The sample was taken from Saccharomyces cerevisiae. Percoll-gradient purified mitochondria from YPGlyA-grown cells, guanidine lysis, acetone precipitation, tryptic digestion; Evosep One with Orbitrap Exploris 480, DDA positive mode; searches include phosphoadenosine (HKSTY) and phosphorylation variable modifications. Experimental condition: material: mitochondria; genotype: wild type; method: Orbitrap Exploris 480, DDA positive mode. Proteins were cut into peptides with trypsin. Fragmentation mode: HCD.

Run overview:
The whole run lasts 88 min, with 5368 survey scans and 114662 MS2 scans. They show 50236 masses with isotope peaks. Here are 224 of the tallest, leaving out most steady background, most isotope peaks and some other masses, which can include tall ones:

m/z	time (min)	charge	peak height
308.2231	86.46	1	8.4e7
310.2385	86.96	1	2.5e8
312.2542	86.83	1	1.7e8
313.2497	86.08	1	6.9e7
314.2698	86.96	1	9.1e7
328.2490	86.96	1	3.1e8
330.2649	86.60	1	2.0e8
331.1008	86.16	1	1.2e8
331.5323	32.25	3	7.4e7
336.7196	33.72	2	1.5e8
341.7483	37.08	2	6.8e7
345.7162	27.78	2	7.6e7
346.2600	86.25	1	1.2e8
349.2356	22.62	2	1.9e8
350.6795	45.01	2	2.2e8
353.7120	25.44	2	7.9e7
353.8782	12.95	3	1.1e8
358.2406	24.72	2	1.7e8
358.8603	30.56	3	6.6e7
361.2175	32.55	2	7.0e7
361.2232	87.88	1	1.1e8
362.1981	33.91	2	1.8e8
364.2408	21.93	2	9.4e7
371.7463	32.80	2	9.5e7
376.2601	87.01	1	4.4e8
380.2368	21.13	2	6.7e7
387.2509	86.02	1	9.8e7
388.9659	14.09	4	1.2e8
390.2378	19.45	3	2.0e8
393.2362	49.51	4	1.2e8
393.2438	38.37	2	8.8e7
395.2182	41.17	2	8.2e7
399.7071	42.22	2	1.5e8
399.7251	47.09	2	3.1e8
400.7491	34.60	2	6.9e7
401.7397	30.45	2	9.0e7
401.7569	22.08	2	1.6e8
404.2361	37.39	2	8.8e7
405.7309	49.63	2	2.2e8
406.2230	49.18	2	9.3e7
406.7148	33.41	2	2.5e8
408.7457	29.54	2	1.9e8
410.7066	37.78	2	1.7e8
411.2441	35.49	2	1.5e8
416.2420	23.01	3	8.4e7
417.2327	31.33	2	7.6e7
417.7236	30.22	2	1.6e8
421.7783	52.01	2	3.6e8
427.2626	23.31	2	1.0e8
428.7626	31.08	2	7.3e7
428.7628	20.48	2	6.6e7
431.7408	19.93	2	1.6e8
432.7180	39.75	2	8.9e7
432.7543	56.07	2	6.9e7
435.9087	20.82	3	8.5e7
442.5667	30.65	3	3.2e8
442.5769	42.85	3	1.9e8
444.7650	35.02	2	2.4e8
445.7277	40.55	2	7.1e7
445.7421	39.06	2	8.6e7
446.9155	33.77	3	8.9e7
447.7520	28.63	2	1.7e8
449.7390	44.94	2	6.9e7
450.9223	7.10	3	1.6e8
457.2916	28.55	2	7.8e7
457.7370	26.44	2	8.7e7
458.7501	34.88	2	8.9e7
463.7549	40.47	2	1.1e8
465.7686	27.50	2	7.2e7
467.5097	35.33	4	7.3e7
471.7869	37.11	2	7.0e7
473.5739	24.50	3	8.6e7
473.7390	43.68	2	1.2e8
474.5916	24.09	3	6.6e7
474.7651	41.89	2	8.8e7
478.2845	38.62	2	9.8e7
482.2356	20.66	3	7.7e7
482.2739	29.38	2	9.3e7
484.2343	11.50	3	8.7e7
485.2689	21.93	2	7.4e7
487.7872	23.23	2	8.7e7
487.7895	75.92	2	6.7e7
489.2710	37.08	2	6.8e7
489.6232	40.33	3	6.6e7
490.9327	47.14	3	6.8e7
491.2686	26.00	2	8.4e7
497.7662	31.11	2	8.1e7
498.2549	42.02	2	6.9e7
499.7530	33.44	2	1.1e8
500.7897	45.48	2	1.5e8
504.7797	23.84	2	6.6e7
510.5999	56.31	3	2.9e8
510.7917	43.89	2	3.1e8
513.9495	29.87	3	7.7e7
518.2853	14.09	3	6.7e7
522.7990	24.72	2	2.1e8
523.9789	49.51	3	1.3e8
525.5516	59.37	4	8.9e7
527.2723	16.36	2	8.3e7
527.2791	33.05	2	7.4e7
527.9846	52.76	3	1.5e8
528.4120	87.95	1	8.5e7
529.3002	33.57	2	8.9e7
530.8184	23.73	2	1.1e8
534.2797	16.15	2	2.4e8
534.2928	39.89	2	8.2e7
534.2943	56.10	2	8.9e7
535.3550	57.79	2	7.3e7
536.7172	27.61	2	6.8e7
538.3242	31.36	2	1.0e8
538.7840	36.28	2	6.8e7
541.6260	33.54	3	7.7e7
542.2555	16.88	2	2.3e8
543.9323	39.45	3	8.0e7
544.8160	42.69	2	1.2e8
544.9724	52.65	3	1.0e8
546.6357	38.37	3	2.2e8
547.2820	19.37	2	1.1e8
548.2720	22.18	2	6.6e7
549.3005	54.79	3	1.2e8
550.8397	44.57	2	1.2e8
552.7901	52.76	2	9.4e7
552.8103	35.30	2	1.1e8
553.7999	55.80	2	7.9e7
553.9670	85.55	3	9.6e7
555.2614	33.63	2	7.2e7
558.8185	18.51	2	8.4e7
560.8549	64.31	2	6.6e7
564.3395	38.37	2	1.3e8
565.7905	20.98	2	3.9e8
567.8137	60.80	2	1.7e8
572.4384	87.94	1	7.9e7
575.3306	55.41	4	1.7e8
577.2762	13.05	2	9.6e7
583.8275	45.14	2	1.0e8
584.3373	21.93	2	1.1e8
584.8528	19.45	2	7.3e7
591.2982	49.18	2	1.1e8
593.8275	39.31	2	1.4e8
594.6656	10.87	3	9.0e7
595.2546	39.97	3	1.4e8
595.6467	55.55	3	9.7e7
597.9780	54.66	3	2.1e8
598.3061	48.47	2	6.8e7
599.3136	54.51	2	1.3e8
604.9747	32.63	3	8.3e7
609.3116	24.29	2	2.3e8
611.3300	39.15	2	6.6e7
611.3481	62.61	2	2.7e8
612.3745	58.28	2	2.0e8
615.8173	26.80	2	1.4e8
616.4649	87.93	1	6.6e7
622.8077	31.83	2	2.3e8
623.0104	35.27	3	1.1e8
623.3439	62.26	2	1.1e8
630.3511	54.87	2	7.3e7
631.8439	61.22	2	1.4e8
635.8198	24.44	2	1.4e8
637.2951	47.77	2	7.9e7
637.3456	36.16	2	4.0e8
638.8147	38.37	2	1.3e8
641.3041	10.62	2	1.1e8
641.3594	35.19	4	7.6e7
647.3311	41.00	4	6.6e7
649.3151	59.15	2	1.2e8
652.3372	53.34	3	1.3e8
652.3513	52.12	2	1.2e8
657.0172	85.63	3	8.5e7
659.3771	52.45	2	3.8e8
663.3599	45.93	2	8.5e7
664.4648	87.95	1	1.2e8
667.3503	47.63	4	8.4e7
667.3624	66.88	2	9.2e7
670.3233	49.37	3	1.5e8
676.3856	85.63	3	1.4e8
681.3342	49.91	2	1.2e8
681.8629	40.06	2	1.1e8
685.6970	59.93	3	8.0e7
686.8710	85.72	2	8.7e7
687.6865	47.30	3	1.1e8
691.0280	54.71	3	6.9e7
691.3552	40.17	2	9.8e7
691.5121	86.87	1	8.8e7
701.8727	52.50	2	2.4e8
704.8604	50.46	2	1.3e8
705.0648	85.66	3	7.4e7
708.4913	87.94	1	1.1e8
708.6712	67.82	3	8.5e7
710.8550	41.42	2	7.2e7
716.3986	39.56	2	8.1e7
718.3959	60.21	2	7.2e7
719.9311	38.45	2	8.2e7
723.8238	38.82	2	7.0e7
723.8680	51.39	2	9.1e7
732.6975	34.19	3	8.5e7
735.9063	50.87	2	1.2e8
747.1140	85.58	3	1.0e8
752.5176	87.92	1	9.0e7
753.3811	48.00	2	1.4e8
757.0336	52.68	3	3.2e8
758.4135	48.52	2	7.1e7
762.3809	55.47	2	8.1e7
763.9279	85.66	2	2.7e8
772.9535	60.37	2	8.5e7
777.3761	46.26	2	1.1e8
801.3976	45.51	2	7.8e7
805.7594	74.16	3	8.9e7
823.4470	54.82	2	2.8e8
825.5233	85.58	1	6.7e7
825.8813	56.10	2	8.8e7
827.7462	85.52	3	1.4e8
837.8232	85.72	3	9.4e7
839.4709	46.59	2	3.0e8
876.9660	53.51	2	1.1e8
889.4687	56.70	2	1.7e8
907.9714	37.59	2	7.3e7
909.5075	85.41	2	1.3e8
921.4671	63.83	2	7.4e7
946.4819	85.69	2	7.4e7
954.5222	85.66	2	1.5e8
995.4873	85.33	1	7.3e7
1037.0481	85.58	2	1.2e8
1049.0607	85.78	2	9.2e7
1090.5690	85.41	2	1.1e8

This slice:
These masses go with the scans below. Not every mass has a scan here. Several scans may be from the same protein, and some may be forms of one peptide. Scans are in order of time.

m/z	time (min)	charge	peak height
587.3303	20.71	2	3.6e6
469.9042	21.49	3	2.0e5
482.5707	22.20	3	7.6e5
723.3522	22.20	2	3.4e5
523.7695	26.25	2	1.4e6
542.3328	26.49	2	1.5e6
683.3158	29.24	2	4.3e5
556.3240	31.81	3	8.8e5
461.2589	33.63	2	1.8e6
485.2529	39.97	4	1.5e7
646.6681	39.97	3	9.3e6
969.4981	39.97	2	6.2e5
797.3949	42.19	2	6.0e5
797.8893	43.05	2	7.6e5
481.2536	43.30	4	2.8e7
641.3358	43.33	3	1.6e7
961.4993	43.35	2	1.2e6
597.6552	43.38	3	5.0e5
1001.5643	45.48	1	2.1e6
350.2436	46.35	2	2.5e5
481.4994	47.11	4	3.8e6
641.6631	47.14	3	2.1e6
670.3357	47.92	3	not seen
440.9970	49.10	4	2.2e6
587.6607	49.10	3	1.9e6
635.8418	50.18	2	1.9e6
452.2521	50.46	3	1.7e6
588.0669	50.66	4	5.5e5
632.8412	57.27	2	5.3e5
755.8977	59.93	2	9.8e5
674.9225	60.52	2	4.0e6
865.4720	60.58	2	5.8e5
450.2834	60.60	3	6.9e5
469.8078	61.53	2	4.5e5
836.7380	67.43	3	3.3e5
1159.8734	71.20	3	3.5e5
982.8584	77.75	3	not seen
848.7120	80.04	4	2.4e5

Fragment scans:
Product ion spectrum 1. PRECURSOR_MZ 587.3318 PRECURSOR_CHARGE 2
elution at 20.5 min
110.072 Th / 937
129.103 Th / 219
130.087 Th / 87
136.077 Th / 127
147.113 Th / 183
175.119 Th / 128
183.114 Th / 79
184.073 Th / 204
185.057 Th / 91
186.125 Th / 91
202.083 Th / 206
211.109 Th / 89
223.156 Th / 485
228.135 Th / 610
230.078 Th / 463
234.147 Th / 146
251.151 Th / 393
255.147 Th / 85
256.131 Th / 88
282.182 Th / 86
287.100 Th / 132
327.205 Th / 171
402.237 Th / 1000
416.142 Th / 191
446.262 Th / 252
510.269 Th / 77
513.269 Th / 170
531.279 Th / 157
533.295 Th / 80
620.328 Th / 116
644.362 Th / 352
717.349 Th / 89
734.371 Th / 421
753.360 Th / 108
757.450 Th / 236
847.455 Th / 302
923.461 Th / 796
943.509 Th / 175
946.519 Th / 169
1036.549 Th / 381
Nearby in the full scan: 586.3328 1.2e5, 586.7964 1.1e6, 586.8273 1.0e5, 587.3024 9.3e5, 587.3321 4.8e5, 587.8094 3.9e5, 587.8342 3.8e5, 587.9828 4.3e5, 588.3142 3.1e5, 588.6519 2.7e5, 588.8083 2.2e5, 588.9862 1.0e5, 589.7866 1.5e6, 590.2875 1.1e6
Assigned peaks: 147.11 [y1 +K], 446.26 [y4 +PTT], 533.30 [y5 +S], 620.33 [y6 +S], 734.37 [y7 +N], 847.46 [y8 +I], 946.52 [y9 +V], 228.14 [b2 +LN], 327.21 [b3 +V], 129.10 [y1-18], 130.09 [y1-17], 717.35 [y7-17], 211.11 [b2-17]
Proposed peptides:
- LNVINSSPTTK (prob. 99%)
Protein: Mitochondrial fusion and transport protein UGO1 (UGO1, Q03327)
Further peaks fit a co-eluting peptide: NDGEILEPASK [z=2] - 230.08 [b2], 234.15 [y2], 287.10 [b3], 402.24 [y4], 416.14 [b4], 531.28 [y5], 644.36 [y6], 757.45 [y7], 943.51 [y9]

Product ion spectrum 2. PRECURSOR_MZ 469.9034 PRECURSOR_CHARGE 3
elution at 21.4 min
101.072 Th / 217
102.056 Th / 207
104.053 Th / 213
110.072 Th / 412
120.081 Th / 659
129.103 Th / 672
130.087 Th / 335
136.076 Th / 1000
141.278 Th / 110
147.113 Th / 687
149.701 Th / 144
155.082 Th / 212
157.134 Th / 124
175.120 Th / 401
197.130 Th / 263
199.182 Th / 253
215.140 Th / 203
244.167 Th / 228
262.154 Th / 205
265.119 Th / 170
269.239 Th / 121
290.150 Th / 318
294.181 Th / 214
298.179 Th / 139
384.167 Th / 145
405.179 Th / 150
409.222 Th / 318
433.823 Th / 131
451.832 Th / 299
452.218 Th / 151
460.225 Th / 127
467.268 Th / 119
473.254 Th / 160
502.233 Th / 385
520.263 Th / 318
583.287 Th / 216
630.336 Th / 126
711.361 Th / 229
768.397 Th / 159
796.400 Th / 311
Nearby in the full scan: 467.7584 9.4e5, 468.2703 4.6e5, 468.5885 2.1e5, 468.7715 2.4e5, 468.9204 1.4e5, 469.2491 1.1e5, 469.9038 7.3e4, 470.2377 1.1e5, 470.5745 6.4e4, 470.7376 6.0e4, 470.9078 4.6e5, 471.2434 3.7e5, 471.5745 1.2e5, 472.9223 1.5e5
Assigned peaks: nothing assigned
Proposed peptides: none found

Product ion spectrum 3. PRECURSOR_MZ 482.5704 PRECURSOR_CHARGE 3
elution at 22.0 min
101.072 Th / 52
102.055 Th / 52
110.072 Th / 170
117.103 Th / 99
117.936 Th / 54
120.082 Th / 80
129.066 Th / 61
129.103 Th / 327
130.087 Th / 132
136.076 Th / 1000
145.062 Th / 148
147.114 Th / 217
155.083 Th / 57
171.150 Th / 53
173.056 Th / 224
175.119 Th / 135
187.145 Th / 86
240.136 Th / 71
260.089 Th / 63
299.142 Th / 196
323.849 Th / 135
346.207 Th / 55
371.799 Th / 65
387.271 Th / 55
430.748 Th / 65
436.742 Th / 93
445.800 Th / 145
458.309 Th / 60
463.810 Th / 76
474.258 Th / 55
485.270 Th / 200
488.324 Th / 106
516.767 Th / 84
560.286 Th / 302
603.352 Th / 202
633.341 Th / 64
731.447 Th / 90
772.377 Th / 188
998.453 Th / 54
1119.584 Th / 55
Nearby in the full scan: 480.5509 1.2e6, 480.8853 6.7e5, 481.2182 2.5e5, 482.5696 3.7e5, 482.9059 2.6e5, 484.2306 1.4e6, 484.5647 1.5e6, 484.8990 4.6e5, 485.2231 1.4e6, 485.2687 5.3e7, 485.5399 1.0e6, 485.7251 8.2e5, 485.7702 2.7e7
Assigned peaks: 175.12 [y1 +R], 488.32 [y4 +SLI], 603.35 [y5 +D], 731.45 [y6 +K], 430.75 [y7^2 +E], 516.77 [y9^2 +GD], 1119.58 [y10 +S], 560.29 [y10^2], 299.14 [a2], 145.06 [internal SG], 173.06 [internal GD], 260.09 [internal SGD], 102.06 [immonium E], 136.08 [immonium Y]
Proposed peptides:
- YYSGDEKDSLIR (prob. 99%)
Protein: ATP-dependent clpX-like chaperone, mitochondrial (MCX1, P38323)

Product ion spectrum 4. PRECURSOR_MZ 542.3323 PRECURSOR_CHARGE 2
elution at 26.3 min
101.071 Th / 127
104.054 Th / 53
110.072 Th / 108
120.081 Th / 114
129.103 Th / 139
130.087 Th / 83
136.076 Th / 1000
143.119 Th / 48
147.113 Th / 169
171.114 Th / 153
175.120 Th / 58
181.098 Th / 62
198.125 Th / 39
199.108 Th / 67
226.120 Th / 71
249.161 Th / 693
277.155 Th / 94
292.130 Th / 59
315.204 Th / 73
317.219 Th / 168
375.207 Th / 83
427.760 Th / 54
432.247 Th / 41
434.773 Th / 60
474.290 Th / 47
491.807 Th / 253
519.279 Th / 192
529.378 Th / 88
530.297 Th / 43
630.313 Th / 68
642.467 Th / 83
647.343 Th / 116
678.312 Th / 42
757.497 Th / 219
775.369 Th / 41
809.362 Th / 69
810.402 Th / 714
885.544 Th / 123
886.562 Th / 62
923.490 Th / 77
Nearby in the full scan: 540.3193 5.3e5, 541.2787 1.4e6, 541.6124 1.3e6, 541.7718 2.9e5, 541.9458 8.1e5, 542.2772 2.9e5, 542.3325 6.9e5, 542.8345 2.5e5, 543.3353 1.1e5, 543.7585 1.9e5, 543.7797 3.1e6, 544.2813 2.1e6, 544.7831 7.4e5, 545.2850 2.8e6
Assigned peaks: 147.11 [y1 +K], 529.38 [y4 +LLR], 642.47 [y5 +I], 757.50 [y6 +D], 491.81 [y8^2 +PQ], 199.11 [b2 +TP], 129.10 [y1-18], 130.09 [y1-17], 181.10 [b2-18], 171.11 [a2], 101.07 [immonium Q]
Proposed peptides:
- TPQDILLRK (prob. 99%)
Protein: NADH-cytochrome b5 reductase 2 (MCR1, P36060)

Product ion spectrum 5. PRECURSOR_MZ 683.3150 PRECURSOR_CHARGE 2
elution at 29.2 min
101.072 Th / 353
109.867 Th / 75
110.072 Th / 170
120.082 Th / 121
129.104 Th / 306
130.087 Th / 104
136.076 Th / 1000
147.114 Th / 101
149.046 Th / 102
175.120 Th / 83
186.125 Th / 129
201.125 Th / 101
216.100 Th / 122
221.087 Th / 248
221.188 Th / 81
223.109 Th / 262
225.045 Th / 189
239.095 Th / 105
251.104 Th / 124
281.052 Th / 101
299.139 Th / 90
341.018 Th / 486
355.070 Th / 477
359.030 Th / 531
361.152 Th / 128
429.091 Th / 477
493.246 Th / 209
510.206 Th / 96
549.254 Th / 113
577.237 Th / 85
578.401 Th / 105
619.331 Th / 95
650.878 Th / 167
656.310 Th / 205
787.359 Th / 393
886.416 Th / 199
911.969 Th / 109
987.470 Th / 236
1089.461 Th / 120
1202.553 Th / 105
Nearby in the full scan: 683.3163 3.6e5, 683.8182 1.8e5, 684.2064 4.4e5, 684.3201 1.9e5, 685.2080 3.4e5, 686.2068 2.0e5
Assigned peaks: 147.11 [y1 +K], 493.25 [y4 +NTM], 656.31 [y5 +Y], 787.36 [y6 +M], 886.42 [y7 +V], 987.47 [y8 +T], 1202.55 [y10 +SQ], 251.10 [b2 +YS], 129.10 [y1-18], 130.09 [y1-17], 361.15 [b3-18], 223.11 [a2], 510.21 [internal MYNT], 101.07 [immonium Q], 136.08 [immonium Y]
Proposed peptides:
- YSQTVMYNTMK (prob. 99%)
Protein: Mitochondrial fusion and transport protein UGO1 (UGO1, Q03327)

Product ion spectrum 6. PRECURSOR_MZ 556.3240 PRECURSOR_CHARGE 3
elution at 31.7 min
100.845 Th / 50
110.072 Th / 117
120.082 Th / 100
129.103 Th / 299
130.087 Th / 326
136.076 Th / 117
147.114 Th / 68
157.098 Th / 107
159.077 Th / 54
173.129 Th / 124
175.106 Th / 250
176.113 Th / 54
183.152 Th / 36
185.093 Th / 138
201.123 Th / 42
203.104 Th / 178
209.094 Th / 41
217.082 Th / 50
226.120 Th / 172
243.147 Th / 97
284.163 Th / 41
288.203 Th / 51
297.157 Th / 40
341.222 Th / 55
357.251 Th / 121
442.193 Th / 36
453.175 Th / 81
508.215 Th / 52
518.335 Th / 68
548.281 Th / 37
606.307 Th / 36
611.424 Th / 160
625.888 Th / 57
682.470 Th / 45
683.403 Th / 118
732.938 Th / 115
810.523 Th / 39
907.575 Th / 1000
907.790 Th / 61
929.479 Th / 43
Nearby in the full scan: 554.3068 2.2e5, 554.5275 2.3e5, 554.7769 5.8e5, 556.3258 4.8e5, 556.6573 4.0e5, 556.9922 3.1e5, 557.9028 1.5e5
Assigned peaks: 288.20 [y2 +LR], 611.42 [y5 +PII], 682.47 [y6 +A], 810.52 [y7 +Q], 907.58 [y8 +P], 518.34 [y9^2 +K], 625.89 [y11^2 +TN], 683.40 [y12^2 +D], 732.94 [y13^2 +V], 203.10 [b2 +TT], 185.09 [b2-18], 284.16 [b3-18], 175.11 [a2], 173.13 [internal TV-28], 201.12 [internal TV], 217.08 [internal DT], 226.12 [internal PQ], 243.15 [internal NK], 297.16 [internal PQA]
Proposed peptides:
- TTVDTNKPQAPIILR (prob. 99%)
Protein: Mitochondrial fusion and transport protein UGO1 (UGO1, Q03327)

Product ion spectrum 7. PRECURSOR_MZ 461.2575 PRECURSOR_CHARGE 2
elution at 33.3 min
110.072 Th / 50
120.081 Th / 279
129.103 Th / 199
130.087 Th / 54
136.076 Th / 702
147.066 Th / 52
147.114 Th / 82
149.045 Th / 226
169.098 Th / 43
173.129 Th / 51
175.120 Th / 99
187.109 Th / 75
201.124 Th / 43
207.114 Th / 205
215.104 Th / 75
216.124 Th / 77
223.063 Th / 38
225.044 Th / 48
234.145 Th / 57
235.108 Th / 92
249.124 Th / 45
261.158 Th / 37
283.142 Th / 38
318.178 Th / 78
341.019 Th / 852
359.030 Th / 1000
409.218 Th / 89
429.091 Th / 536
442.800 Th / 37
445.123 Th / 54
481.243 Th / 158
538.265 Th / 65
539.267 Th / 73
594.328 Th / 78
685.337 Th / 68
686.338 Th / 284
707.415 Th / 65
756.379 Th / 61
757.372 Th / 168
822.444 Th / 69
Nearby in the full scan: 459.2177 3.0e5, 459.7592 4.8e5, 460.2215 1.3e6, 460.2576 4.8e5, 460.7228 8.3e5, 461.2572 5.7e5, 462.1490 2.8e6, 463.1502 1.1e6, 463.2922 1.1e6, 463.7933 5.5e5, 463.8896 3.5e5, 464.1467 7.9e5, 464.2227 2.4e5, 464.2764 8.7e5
Assigned peaks: 147.11 [y1 +K], 261.16 [y2 +N], 318.18 [y3 +G], 481.24 [y4 +Y], 594.33 [y5 +L], 707.42 [y6 +L], 822.44 [y7 +N[Deamidated]], 215.10 [b2 +VN[Deamidated]], 129.10 [y1-18], 130.09 [y1-17], 187.11 [a2], 136.08 [immonium Y]
Proposed peptides:
- VN[Deamidated]LLYGNK (prob. 99%)
Protein: NADH-cytochrome b5 reductase 2 (MCR1, P36060)

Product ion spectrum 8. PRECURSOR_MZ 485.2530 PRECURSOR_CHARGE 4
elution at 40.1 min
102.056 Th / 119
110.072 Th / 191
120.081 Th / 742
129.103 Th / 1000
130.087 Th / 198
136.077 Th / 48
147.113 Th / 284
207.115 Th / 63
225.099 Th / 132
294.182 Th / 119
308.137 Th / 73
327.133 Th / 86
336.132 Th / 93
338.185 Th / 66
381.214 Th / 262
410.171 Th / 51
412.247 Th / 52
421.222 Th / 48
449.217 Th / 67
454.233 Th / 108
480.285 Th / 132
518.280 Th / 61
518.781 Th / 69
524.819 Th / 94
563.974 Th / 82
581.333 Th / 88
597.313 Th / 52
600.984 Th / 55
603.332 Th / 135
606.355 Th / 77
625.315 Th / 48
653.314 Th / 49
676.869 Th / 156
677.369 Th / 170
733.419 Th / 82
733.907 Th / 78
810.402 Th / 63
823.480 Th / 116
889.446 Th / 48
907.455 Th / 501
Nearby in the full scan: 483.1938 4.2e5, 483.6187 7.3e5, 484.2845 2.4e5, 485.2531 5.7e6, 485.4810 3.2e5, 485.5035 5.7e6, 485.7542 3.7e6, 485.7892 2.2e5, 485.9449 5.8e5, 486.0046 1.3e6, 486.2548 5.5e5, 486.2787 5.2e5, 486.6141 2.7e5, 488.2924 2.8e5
Assigned peaks: 147.11 [y1 +K], 294.18 [y2 +F], 381.21 [y3 +S], 480.29 [y4 +V], 581.33 [y5 +T], 810.40 [y7 +ND], 907.46 [y8 +P], 454.23 [y8^2], 518.28 [y9^2 +K], 603.33 [y11^2 +GL], 676.87 [y12^2 +F], 733.42 [y13^2 +L], 563.97 [y15^3 +SH], 129.10 [y1-18], 130.09 [y1-17], 889.45 [y8-18], 225.10 [internal SH], 327.13 [internal PND], 338.19 [internal SHL], 110.07 [immonium H], 120.08 [immonium F], 518.78 [y9^2 isotope], 677.37 [y12^2 isotope]
Proposed peptides:
- M[Oxidation]TSHLFGLKPNDTVSFK (prob. 99%)
Protein: NADH-cytochrome b5 reductase 2 (MCR1, P36060)

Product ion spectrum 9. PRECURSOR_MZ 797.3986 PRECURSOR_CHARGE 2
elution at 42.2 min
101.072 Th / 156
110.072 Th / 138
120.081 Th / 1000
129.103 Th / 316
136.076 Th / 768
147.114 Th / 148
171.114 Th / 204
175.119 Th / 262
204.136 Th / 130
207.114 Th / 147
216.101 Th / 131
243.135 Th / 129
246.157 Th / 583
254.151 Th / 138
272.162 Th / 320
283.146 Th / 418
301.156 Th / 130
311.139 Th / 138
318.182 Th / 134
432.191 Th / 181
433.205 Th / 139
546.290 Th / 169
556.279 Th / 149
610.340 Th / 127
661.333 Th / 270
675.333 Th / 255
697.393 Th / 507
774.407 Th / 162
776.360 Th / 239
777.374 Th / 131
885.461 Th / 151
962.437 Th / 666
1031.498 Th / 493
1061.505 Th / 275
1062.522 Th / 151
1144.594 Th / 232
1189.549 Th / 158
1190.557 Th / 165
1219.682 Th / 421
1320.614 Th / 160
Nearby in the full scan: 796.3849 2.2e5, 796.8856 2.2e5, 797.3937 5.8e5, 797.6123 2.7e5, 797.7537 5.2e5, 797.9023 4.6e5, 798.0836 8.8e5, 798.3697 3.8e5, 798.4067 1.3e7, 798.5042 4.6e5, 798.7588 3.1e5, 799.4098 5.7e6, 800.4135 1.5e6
Assigned peaks: 147.11 [y1 +K], 204.14 [y2 +G], 318.18 [y3 +N], 433.21 [y4 +D], 546.29 [y5 +L], 675.33 [y6 +E], 774.41 [y7 +V], 1031.50 [y9 +EQ], 1144.59 [y10 +L], 129.10 [y1-18], 301.16 [y3-17], 432.19 [b4-18], 207.11 [a2], 101.07 [immonium Q], 120.08 [immonium F]
Proposed peptides:
- FSNTLEQVELDNGK (prob. 99%)
Protein: ATP-dependent clpX-like chaperone, mitochondrial (MCX1, P38323)

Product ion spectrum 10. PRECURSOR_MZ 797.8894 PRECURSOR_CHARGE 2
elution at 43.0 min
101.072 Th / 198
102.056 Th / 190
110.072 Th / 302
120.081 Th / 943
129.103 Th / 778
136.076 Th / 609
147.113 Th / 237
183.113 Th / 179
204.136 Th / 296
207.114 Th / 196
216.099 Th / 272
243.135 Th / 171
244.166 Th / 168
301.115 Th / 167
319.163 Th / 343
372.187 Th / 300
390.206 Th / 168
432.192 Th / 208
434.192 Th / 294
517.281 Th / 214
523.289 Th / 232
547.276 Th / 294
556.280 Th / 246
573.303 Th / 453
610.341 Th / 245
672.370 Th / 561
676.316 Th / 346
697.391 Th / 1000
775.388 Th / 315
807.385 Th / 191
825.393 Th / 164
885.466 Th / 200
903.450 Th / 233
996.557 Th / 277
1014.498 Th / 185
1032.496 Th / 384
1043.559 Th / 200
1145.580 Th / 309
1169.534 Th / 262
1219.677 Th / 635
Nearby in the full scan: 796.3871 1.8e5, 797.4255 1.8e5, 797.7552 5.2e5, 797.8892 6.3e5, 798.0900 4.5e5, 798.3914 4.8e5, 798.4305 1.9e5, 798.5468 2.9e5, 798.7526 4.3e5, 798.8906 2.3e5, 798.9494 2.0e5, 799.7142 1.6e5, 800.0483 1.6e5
Against scan 9, the neutral mass is about 0.98 Da heavier. Recurring here: that scan's y1 and y2. Shifted by that mass: that scan's y3 to 319.16, y4 to 434.19, y5 to 547.28, y6 to 676.32, y7 to 775.39.
Assigned peaks: 147.11 [y1 +K], 204.14 [y2 +G], 319.16 [y3 +N[Deamidated]], 434.19 [y4 +D], 547.28 [y5 +L], 676.32 [y6 +E], 775.39 [y7 +V], 903.45 [y8 +Q], 1032.50 [y9 +E], 1145.58 [y10 +L], 129.10 [y1-18], 432.19 [b4-18], 207.11 [a2], 101.07 [immonium Q], 102.06 [immonium E], 120.08 [immonium F]
Proposed peptides:
- FSNTLEQVELDN[Deamidated]GK (prob. 99%)
Protein: ATP-dependent clpX-like chaperone, mitochondrial (MCX1, P38323)

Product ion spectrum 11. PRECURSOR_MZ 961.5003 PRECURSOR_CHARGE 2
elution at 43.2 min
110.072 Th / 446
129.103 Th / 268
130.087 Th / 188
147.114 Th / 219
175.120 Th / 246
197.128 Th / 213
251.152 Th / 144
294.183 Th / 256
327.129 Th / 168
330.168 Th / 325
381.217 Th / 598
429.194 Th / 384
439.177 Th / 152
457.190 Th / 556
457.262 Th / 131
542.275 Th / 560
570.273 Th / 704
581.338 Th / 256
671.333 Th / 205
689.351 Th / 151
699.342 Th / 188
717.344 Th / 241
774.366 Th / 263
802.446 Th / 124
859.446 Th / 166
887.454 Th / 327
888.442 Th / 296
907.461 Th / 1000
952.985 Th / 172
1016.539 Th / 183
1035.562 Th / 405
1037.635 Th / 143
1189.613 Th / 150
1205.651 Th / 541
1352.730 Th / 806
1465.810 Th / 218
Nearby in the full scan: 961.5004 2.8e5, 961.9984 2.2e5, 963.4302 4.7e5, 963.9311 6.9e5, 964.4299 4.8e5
Against scan 8, the neutral mass is about 16.00 Da lighter. Shared peaks include that scan's y1, y2, y3, y5 and y8.
Assigned peaks: 147.11 [y1 +K], 294.18 [y2 +F], 381.22 [y3 +S], 581.34 [y5 +TV], 907.46 [y8 +PND], 1035.56 [y9 +K], 1205.65 [y11 +GL], 1352.73 [y12 +F], 1465.81 [y13 +L], 457.19 [b4], 570.27 [b5 +L], 717.34 [b6 +F], 774.37 [b7 +G], 887.45 [b8 +L], 671.33 [b12^2], 888.44 [b16^2], 129.10 [y1-18], 130.09 [y1-17], 439.18 [b4-18], 699.34 [b6-18], 429.19 [a4], 542.28 [a5], 689.35 [a6], 952.99 [parent-17^2], 251.15 [internal HL], 110.07 [immonium H]
Proposed peptides:
- MTSHLFGLKPNDTVSFK (prob. 99%)
Protein: NADH-cytochrome b5 reductase 2 (MCR1, P36060)

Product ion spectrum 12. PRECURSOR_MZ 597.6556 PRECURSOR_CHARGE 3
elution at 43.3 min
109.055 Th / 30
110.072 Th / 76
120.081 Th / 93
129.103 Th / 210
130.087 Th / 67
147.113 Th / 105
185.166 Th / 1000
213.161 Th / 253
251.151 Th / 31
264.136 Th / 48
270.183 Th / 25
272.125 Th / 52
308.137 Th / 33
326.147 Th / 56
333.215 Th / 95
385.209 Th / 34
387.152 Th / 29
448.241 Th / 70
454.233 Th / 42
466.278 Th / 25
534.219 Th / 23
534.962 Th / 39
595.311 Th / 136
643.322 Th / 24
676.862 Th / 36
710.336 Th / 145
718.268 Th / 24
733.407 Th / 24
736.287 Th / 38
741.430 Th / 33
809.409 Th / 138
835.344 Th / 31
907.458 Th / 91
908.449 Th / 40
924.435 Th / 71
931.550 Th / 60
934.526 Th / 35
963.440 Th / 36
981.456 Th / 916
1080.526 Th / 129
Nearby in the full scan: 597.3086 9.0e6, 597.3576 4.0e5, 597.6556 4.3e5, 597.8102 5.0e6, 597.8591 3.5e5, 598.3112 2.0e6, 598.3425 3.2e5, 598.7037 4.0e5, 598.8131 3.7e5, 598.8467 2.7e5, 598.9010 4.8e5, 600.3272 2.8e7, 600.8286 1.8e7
Against scan 11, this peptide measures about 131.04 Da lighter. The two peak together, so the shorter may have broken off the longer in the ion source. Recurring here: that scan's y1 and y8. Shifted by that mass: scan 11's b4 to 326.15 (b3 here), b7 to 643.32 (b6 here).
Assigned peaks: 147.11 [y1 +K], 907.46 [y8], 454.23 [y8^2], 676.86 [y12^2], 733.41 [y13^2 +L], 534.96 [y14^3 +H], 326.15 [b3 +TSH], 643.32 [b6 +LFG], 129.10 [y1-18], 130.09 [y1-17], 308.14 [b3-18], 110.07 [immonium H], 120.08 [immonium F]
Proposed peptides:
- TSHLFGLKPNDTVSFK (prob. 90%)
Protein: NADH-cytochrome b5 reductase 2 (MCR1, P36060)

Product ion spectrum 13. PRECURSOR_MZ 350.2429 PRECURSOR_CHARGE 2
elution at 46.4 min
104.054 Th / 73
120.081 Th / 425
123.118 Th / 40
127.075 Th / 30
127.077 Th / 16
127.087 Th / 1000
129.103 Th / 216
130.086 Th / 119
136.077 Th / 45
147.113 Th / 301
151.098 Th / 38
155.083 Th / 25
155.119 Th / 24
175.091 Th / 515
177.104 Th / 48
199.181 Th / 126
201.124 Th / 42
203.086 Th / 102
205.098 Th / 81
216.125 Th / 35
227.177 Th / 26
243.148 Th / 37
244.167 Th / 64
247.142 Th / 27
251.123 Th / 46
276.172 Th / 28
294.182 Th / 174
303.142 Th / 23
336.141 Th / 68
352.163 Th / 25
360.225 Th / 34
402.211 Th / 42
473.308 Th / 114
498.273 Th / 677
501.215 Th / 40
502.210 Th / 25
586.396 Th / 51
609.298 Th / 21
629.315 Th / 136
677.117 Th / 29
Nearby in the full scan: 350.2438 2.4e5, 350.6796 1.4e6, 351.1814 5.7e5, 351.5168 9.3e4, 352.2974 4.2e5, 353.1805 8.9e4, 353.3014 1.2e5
Assigned peaks: nothing assigned
Proposed peptides: no reliable match

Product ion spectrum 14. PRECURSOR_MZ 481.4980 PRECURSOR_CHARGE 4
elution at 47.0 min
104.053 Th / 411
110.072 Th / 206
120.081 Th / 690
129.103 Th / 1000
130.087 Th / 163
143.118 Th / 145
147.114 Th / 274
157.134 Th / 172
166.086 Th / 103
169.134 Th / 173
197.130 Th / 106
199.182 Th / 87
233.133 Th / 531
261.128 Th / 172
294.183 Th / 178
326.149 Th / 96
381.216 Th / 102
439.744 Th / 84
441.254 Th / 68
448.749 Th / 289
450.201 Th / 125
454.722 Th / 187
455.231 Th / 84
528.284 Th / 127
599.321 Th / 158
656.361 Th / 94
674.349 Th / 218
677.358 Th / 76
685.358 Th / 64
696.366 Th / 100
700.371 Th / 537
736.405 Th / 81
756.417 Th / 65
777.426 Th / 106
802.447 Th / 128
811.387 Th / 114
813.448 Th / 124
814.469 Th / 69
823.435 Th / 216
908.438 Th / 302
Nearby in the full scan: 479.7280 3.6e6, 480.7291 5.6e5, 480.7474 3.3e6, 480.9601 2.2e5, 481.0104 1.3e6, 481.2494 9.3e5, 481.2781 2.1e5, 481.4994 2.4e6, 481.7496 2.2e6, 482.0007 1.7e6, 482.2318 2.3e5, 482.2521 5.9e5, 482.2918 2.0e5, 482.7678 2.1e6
Against scan 11, this peptide measures about 0.98 Da heavier. Shared peaks include scan 11's y1, y2 and y3. Moved by the same mass: that scan's y8 to 908.44.
Assigned peaks: 147.11 [y1 +K], 294.18 [y2 +F], 381.22 [y3 +S], 696.37 [y6 +DTV], 811.39 [y7 +N[Deamidated]], 908.44 [y8 +P], 454.72 [y8^2], 677.36 [y12^2], 129.10 [y1-18], 130.09 [y1-17], 326.15 [internal TSH], 104.05 [immonium M], 110.07 [immonium H], 120.08 [immonium F]
Proposed peptides:
- MTSHLFGLKPN[Deamidated]DTVSFK (prob. 90%)
Protein: NADH-cytochrome b5 reductase 2 (MCR1, P36060)

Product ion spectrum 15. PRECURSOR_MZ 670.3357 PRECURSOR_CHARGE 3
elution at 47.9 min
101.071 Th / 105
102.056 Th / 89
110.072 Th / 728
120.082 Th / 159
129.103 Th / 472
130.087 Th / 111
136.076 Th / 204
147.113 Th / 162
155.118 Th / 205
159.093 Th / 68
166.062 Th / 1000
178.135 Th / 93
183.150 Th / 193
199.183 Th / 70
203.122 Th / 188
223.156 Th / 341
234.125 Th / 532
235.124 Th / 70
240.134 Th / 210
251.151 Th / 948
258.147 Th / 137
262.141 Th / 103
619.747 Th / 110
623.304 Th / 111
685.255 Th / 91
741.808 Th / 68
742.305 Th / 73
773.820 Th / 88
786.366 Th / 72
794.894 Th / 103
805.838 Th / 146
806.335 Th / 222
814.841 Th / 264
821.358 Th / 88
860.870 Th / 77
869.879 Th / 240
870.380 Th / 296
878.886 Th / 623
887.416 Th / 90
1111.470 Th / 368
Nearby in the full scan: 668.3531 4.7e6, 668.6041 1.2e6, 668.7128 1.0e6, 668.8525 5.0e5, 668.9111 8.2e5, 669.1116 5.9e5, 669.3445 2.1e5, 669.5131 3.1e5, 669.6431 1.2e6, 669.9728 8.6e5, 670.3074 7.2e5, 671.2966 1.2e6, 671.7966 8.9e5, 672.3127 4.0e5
Assigned peaks: 147.11 [y1 +K], 262.14 [y2 +D], 623.30 [y5 +FVD], 786.37 [y6 +Y], 887.42 [y7 +T], 258.15 [b2 +EK], 129.10 [y1-18], 130.09 [y1-17], 240.13 [b2-18], 102.06 [a1], 120.08 [immonium F], 136.08 [immonium Y]
Proposed peptides:
- EKYPDKFNVTYFVDDK picked at isotope +1 (prob. 85%)
Protein: NADH-cytochrome b5 reductase 2 (MCR1, P36060)

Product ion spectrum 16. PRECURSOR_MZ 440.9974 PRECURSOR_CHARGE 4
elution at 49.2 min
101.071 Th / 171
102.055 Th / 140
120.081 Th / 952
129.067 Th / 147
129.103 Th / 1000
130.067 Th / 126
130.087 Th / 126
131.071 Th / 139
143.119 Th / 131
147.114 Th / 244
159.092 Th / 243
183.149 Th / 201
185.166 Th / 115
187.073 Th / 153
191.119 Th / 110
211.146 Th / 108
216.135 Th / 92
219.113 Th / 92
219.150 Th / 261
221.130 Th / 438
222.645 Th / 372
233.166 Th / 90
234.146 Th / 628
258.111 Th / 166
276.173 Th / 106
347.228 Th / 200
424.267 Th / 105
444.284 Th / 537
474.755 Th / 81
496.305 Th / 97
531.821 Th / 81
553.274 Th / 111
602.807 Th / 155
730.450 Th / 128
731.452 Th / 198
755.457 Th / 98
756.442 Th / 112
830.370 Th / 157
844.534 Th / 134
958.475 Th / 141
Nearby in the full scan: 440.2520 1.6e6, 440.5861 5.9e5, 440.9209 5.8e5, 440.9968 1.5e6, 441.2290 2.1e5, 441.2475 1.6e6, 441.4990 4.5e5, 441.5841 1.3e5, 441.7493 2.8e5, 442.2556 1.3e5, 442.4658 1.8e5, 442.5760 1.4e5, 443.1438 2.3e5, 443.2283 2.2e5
Assigned peaks: 147.11 [y1 +K], 234.15 [y2 +S], 347.23 [y3 +I], 444.28 [y4 +P], 222.65 [y4^2], 602.81 [b10^2], 129.10 [y1-18], 130.09 [y1-17], 216.14 [y2-18], 958.48 [b8-18], 219.15 [a2], 183.15 [internal LP-28], 211.15 [internal LP], 276.17 [internal FK], 120.08 [immonium F], 159.09 [immonium W]
Proposed peptides:
- VFKGDDKWIDLPISK (prob. 90%)
Protein: NADH-cytochrome b5 reductase 2 (MCR1, P36060)

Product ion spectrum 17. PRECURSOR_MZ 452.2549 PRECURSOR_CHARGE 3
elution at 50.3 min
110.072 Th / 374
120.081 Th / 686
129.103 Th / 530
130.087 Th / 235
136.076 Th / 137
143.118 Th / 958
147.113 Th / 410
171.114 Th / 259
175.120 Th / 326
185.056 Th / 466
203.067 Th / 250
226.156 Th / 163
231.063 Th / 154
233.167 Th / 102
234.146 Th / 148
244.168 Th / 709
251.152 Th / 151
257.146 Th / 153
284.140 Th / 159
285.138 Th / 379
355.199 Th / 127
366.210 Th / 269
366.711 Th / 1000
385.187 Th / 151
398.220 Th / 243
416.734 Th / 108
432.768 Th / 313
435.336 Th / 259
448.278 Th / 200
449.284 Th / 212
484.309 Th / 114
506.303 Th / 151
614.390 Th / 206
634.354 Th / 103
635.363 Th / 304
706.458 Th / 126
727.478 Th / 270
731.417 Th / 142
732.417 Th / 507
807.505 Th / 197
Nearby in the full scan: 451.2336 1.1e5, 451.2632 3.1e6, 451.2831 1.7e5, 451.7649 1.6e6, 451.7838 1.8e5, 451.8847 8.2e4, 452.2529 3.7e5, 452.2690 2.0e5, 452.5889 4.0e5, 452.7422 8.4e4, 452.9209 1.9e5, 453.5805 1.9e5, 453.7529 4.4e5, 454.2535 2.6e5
Assigned peaks: 147.11 [y1 +K], 244.17 [y2 +P], 251.15 [y4^2 +KE], 614.39 [y5 +L], 727.48 [y6 +I], 432.77 [y7^2 +H], 506.30 [y8^2 +F], 231.06 [b2 +DD], 129.10 [y1-18], 130.09 [y1-17], 226.16 [y2-18], 355.20 [y3-18], 203.07 [a2], 398.22 [internal LFH], 110.07 [immonium H], 120.08 [immonium F]
Proposed peptides:
- DDLFHILKEPK (prob. 90%)
Protein: ATP-dependent clpX-like chaperone, mitochondrial (MCX1, P38323)

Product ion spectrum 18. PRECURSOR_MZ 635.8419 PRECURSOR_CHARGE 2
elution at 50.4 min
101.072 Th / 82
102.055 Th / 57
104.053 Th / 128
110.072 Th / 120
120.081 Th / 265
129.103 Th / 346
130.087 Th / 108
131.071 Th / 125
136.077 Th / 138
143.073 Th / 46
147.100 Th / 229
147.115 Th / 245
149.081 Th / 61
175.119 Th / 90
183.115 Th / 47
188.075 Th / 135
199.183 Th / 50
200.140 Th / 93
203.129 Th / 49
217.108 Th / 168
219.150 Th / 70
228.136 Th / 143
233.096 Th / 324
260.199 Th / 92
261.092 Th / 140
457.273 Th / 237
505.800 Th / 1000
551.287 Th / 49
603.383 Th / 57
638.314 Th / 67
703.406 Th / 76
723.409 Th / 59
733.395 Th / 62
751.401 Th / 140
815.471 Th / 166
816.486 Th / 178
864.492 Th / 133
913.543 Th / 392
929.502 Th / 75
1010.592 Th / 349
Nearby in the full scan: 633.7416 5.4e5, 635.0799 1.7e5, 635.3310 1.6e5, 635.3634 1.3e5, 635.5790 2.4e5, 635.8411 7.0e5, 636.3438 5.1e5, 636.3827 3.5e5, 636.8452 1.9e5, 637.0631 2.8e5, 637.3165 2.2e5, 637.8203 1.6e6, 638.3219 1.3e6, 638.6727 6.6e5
Assigned peaks: 147.12 [y1 +K], 260.20 [y2 +L], 703.41 [y6], 816.49 [y7 +L], 913.54 [y8 +P], 457.27 [y8^2], 1010.59 [y9 +P], 505.80 [y9^2], 261.09 [b2 +ME], 129.10 [y1-18], 130.09 [y1-17], 233.10 [a2], 200.14 [internal LN-28], 228.14 [internal LN], 551.29 [internal PPLNE], 638.31 [internal PPLNES], 102.06 [immonium E], 104.05 [immonium M]
Proposed peptides:
- MEPPLNESLLK (prob. 99%)
Protein: Obg-like ATPase homolog (YLF2, P38746)

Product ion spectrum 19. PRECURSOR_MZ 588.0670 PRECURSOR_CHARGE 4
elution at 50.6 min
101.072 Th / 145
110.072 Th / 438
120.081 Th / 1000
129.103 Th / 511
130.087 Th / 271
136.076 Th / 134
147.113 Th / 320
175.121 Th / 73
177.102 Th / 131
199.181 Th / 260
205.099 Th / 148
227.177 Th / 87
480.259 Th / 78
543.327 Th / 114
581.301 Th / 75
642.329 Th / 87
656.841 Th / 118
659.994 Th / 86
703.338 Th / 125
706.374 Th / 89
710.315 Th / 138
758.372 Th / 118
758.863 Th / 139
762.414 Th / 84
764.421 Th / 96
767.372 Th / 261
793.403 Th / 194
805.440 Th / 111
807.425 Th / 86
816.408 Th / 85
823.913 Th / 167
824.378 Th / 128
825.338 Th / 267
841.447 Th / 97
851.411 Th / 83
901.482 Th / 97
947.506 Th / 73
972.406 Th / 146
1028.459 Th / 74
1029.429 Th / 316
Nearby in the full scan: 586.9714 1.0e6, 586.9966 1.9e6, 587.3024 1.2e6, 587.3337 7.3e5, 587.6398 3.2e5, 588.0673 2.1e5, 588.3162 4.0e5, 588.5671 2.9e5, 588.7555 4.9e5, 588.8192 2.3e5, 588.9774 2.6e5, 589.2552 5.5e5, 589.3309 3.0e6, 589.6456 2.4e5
Assigned peaks: 147.11 [y1 +K], 764.42 [y6], 901.48 [y7 +H], 793.40 [b15^2], 129.10 [y1-18], 130.09 [y1-17], 110.07 [immonium H], 120.08 [immonium F]
Proposed peptides:
- KFLDSVHHAGGSIVHEFDIIK (prob. 60%)
Protein: Protease B inhibitor 2 (PBI2, P0CT04), if the peptide is right

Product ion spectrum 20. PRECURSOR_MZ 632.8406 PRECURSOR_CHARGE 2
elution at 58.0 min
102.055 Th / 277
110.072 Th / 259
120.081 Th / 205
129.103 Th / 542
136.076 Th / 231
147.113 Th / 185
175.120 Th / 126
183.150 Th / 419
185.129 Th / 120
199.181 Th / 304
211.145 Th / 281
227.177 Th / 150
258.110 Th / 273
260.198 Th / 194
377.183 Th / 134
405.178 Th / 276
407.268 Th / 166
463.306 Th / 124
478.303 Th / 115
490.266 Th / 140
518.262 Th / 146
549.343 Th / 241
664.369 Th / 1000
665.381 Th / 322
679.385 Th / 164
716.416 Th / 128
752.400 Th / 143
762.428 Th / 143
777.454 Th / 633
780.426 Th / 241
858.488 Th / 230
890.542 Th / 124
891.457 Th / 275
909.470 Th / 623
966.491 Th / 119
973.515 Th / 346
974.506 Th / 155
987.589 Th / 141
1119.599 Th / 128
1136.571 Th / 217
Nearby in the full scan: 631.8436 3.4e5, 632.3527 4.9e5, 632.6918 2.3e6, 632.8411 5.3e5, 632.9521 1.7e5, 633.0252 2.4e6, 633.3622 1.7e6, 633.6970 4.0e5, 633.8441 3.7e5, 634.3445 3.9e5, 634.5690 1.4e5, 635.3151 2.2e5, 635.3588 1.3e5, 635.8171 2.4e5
Assigned peaks: 175.12 [y1 +R], 858.49 [y7], 973.52 [y8 +N[Deamidated]], 1136.57 [y9 +Y], 136.08 [immonium Y]
Proposed peptides:
- KYN[Deamidated]GIWDVIR (prob. 85%)
Protein: Mitochondrial fusion and transport protein UGO1 (UGO1, Q03327)

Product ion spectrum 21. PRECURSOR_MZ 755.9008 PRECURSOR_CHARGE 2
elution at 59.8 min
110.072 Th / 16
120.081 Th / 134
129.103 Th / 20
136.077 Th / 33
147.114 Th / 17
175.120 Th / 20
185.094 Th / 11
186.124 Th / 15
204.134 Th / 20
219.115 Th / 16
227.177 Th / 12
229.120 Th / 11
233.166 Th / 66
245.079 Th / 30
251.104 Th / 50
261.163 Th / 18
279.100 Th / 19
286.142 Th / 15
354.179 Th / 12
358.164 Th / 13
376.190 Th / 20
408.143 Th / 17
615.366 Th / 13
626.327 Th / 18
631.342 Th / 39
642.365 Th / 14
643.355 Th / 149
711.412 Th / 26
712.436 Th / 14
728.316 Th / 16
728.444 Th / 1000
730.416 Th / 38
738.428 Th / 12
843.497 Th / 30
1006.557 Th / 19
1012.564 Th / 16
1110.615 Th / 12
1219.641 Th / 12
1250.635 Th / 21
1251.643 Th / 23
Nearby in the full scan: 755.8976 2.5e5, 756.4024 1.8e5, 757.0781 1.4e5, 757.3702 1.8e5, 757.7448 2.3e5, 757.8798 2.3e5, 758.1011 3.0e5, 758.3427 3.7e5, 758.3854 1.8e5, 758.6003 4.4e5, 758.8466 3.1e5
Assigned peaks: 147.11 [y1 +K], 204.13 [y2 +G], 631.34 [y6], 730.42 [y7 +V], 843.50 [y8 +I], 1006.56 [y9 +Y], 1250.64 [y11 +DE], 261.16 [b2 +FL], 376.19 [b3 +D], 129.10 [y1-18], 186.12 [y2-18], 233.17 [a2], 358.16 [internal LDE], 408.14 [internal DEY], 120.08 [immonium F], 136.08 [immonium Y], 1251.64 [y11 isotope]
Proposed peptides:
- FLDEYIVGQEIGK (prob. 90%)
Protein: ATP-dependent clpX-like chaperone, mitochondrial (MCX1, P38323)

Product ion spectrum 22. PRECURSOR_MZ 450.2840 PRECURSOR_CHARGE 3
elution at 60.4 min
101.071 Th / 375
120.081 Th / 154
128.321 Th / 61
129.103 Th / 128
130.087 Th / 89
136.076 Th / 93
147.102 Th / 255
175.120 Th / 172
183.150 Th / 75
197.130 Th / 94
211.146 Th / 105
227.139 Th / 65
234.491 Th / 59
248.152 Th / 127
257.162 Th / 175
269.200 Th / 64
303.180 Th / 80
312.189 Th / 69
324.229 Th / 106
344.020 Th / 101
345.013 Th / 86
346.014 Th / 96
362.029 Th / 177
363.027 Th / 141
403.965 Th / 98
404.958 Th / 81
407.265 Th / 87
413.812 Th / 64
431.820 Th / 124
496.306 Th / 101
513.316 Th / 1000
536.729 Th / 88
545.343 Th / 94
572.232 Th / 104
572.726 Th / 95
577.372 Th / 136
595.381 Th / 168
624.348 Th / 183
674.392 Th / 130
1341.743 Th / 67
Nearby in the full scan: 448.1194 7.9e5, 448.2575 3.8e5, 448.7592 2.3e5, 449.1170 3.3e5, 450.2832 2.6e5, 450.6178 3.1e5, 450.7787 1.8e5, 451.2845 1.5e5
Assigned peaks: 175.12 [y1 +R], 303.18 [y2 +Q], 513.32 [y4 +PL], 257.16 [y4^2], 197.13 [b2 +VP], 595.38 [b6], 624.35 [y5-17], 577.37 [b6-18], 324.23 [internal PII], 101.07 [immonium Q]
Proposed peptides:
- VPIITALQPLQR (prob. 90%)
Protein: ATP-dependent clpX-like chaperone, mitochondrial (MCX1, P38323)

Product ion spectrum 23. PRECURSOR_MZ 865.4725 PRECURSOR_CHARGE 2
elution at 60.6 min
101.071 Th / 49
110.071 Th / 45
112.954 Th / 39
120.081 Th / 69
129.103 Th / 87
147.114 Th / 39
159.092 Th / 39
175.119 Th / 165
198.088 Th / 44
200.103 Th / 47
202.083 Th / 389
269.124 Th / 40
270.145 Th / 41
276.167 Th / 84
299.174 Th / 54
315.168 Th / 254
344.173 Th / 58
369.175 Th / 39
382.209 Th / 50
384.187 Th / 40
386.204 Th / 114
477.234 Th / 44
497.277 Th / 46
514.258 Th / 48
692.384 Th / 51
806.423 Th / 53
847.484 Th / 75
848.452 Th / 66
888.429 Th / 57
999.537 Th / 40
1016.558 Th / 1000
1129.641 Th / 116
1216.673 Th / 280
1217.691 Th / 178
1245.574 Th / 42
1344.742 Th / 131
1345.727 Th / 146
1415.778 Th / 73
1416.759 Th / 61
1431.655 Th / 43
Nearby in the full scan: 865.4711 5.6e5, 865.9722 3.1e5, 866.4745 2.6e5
Assigned peaks: 175.12 [y1 +R], 276.17 [y2 +T], 692.38 [y6], 806.42 [y7 +N], 1016.56 [y9 +PI], 1129.64 [y10 +L], 1216.67 [y11 +S], 1344.74 [y12 +Q], 1415.78 [y13 +A], 202.08 [b2 +SN], 315.17 [b3 +L], 386.20 [b4 +A], 514.26 [b5 +Q], 999.54 [y9-17], 369.18 [b4-17], 200.10 [internal AQ], 299.17 [internal NLA], 497.28 [internal PINAT], 101.07 [immonium Q]
Proposed peptides:
- SNLAQSLPINATMITR (prob. 99%)
Protein: Probable phospholipase YOR022C, mitochondrial (YOR022C, Q12204)

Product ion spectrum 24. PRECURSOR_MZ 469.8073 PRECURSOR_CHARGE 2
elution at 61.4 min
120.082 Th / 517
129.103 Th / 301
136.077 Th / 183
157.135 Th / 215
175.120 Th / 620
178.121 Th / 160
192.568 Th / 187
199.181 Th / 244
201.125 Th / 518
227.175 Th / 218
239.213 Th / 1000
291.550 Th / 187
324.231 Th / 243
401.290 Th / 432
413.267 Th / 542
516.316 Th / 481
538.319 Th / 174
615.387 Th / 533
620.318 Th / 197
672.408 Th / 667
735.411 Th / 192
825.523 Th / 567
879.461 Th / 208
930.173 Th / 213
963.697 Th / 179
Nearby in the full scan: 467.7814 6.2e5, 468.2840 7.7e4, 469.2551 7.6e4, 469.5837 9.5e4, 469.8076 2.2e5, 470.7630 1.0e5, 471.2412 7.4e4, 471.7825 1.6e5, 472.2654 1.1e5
Assigned peaks: 175.12 [y1 +R], 401.29 [y3 +LI], 516.32 [y4 +D], 615.39 [y5 +V], 825.52 [y7 +LP], 413.27 [y7^2], 227.18 [b2 +LL], 324.23 [b3 +P], 538.32 [b5 +VD], 199.18 [a2]
Proposed peptides:
- LLPVDLIR (prob. 99%)
Protein: Mitochondrial fusion and transport protein UGO1 (UGO1, Q03327)

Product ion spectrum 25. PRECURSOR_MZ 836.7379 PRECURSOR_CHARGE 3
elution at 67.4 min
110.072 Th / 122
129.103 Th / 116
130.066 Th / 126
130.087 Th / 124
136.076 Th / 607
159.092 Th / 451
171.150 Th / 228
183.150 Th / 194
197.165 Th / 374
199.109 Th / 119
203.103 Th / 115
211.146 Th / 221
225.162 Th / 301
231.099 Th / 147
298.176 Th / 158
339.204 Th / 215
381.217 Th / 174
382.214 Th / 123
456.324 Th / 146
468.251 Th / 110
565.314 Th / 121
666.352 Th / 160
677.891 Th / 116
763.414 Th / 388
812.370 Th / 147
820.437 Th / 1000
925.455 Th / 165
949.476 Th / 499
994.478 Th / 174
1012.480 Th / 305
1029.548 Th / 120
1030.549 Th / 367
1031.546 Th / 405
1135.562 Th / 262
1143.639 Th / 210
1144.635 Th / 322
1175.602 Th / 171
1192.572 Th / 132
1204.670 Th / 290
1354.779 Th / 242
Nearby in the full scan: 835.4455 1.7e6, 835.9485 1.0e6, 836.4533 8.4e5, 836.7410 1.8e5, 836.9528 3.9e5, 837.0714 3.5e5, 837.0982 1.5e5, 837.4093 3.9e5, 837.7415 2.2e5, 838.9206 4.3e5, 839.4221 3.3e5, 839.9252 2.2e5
Assigned peaks: 565.31 [y4], 666.35 [y5 +T], 763.41 [y6 +P], 382.21 [y6^2], 820.44 [y7 +G], 949.48 [y8 +E], 1135.56 [y9 +W], 812.37 [b7], 925.46 [b8 +L], 1012.48 [b9 +S], 994.48 [b9-18], 1192.57 [b11-18], 199.11 [internal PT], 298.18 [internal LSP], 110.07 [immonium H], 136.08 [immonium Y], 159.09 [immonium W]
Proposed peptides:
- VDLSHMELSPTYWEGPTYQVR (prob. 90%)
Protein: Probable phospholipase YOR022C, mitochondrial (YOR022C, Q12204)

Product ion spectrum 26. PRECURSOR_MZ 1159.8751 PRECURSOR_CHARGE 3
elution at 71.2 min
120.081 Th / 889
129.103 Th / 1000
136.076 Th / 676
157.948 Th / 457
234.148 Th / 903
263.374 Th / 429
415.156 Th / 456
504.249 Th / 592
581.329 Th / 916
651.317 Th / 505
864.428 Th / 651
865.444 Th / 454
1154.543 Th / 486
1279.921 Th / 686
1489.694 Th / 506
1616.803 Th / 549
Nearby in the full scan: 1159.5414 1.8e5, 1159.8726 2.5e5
Assigned peaks: 234.15 [y2 +SK], 581.33 [y5 +SFI], 504.25 [b4], 651.32 [b5 +F], 864.43 [b7 +NV], 1489.69 [b12], 129.10 [y1-18], 120.08 [immonium F], 136.08 [immonium Y]
Proposed peptides:
- YPDKFNVTYFVDDKQDDQDFDGEISFISK picked at isotope +2 (prob. 60%)
Protein: NADH-cytochrome b5 reductase 2 (MCR1, P36060), if the peptide is right

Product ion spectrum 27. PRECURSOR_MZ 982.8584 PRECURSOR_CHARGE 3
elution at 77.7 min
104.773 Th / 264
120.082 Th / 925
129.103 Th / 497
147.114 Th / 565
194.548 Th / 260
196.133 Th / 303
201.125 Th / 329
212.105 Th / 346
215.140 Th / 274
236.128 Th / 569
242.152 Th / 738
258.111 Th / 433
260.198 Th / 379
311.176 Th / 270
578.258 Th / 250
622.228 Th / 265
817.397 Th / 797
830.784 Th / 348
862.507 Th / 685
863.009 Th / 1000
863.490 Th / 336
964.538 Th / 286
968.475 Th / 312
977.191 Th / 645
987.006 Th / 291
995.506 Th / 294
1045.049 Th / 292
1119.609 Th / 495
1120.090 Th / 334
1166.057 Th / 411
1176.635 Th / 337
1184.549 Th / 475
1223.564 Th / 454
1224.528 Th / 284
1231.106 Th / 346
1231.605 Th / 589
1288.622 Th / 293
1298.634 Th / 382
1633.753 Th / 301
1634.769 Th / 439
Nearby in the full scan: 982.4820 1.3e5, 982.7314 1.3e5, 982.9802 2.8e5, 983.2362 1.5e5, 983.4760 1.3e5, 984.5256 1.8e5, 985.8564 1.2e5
Assigned peaks: 147.11 [y1 +K], 260.20 [y2 +L], 862.51 [y15^2], 1119.61 [y20^2], 1223.56 [b11], 995.51 [b18^2], 1045.05 [b19^2 +V], 1231.11 [b22^2 +QDE], 129.10 [y1-18], 578.26 [b5-18], 977.19 [parent-17^3], 863.01 [y15^2 isotope], 1231.61 [b22^2 isotope]
Proposed peptides:
- EDITHIEGNVDPVRDLSVVQDELILK (prob. 90%)
Protein: Obg-like ATPase homolog (YLF2, P38746)

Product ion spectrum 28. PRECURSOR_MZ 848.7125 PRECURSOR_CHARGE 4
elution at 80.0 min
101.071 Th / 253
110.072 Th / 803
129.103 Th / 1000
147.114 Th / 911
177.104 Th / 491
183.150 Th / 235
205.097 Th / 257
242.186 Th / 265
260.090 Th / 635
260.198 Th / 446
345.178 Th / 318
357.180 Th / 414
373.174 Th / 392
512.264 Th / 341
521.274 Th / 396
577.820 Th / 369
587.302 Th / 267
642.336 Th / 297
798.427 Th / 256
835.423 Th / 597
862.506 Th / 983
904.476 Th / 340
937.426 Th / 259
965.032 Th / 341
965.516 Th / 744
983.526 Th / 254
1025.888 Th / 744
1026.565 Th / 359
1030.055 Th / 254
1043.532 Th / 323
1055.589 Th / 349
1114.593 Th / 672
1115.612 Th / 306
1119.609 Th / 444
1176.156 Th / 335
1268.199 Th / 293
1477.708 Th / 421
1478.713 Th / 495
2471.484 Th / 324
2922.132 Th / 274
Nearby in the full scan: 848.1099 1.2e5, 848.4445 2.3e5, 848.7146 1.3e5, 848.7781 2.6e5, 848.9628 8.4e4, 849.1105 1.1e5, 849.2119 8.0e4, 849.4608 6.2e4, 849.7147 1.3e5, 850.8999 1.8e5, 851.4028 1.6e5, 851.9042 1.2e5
Against scan 27, this peptide measures about 445.27 Da heavier. Recurring here: scan 27's y1, y2, y15^2 and y20^2.
Assigned peaks: 147.11 [y1 +K], 260.20 [y2 +L], 862.51 [y15^2], 1026.57 [y18^2 +NVD], 1119.61 [y20^2 +EG], 1176.16 [y21^2 +I], 205.10 [b2 +GF], 904.48 [b8], 521.27 [b9^2 +H], 577.82 [b10^2 +I], 642.34 [b11^2 +E], 129.10 [y1-18], 242.19 [y2-18], 512.26 [b9-18^2], 177.10 [a2], 373.17 [internal KED], 101.07 [immonium Q], 110.07 [immonium H]
Proposed peptides:
- GFLKEDITHIEGNVDPVRDLSVVQDELILK (prob. 90%)
Protein: Obg-like ATPase homolog (YLF2, P38746)

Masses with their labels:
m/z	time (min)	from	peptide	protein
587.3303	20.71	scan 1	LNVINSSPTTK	UGO1
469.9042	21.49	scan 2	unlabelled	-
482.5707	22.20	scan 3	YYSGDEKDSLIR	MCX1
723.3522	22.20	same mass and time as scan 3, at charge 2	YYSGDEKDSLIR	MCX1
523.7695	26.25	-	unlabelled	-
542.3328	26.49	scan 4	TPQDILLRK	MCR1
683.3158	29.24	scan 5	YSQTVMYNTMK	UGO1
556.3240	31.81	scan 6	TTVDTNKPQAPIILR	UGO1
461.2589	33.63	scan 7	VN[Deamidated]LLYGNK	MCR1
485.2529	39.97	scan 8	M[Oxidation]TSHLFGLKPNDTVSFK	MCR1
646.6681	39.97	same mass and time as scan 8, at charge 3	M[Oxidation]TSHLFGLKPNDTVSFK	MCR1
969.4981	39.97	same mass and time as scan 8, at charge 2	M[Oxidation]TSHLFGLKPNDTVSFK	MCR1
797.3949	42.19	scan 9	FSNTLEQVELDNGK	MCX1
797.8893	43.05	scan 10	FSNTLEQVELDN[Deamidated]GK	MCX1
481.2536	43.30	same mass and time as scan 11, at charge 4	MTSHLFGLKPNDTVSFK	MCR1
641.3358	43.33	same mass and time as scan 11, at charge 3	MTSHLFGLKPNDTVSFK	MCR1
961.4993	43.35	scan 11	MTSHLFGLKPNDTVSFK	MCR1
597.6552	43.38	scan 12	TSHLFGLKPNDTVSFK	MCR1
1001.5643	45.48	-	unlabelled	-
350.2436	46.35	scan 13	unlabelled	-
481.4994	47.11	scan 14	MTSHLFGLKPN[Deamidated]DTVSFK	MCR1
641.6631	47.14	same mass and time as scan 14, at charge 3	MTSHLFGLKPN[Deamidated]DTVSFK	MCR1
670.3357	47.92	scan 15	EKYPDKFNVTYFVDDK picked at isotope +1	MCR1
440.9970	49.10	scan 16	VFKGDDKWIDLPISK	MCR1
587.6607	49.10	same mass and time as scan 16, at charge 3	VFKGDDKWIDLPISK	MCR1
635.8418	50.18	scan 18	MEPPLNESLLK	YLF2
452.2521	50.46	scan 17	DDLFHILKEPK	MCX1
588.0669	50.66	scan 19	KFLDSVHHAGGSIVHEFDIIK (uncertain)	PBI2, if the peptide is right
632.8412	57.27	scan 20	KYN[Deamidated]GIWDVIR	UGO1
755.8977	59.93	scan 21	FLDEYIVGQEIGK	MCX1
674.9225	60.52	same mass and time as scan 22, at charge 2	VPIITALQPLQR	MCX1
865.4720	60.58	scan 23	SNLAQSLPINATMITR	YOR022C
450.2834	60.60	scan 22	VPIITALQPLQR	MCX1
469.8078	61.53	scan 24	LLPVDLIR	UGO1
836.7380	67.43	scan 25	VDLSHMELSPTYWEGPTYQVR	YOR022C
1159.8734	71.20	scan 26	YPDKFNVTYFVDDKQDDQDFDGEISFISK picked at isotope +2 (uncertain)	MCR1, if the peptide is right
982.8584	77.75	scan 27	EDITHIEGNVDPVRDLSVVQDELILK	YLF2
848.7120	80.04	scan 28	GFLKEDITHIEGNVDPVRDLSVVQDELILK	YLF2

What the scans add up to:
- Scans 1, 5, 6, 20 and 24: 5 peptides of Mitochondrial fusion and transport protein UGO1 (UGO1, Q03327). These scans cover residues 50-60, 150-164, 308-315, 394-404 and 451-460 of its 502 residues.
- Scans 3, 9, 10, 17, 21 and 22: 5 peptides of ATP-dependent clpX-like chaperone, mitochondrial (MCX1, P38323). These scans cover residues 45-57, 324-337, 363-385 and 475-486 of its 520 residues.
- Scans 4, 7, 8, 11, 12, 14, 15 and 16: 6 peptides of NADH-cytochrome b5 reductase 2 (MCR1, P36060). These scans cover residues 46-60, 130-146, 191-207 and 214-229 of its 302 residues. Scan 26 may belong here too.
- Scans 18, 27 and 28: 3 peptides of Obg-like ATPase homolog (YLF2, P38746). These scans cover residues 121-150 and 364-374 of its 405 residues.
- Scans 23 and 25: 2 peptides of Probable phospholipase YOR022C, mitochondrial (YOR022C, Q12204). These scans cover residues 87-107 and 214-229 of its 715 residues.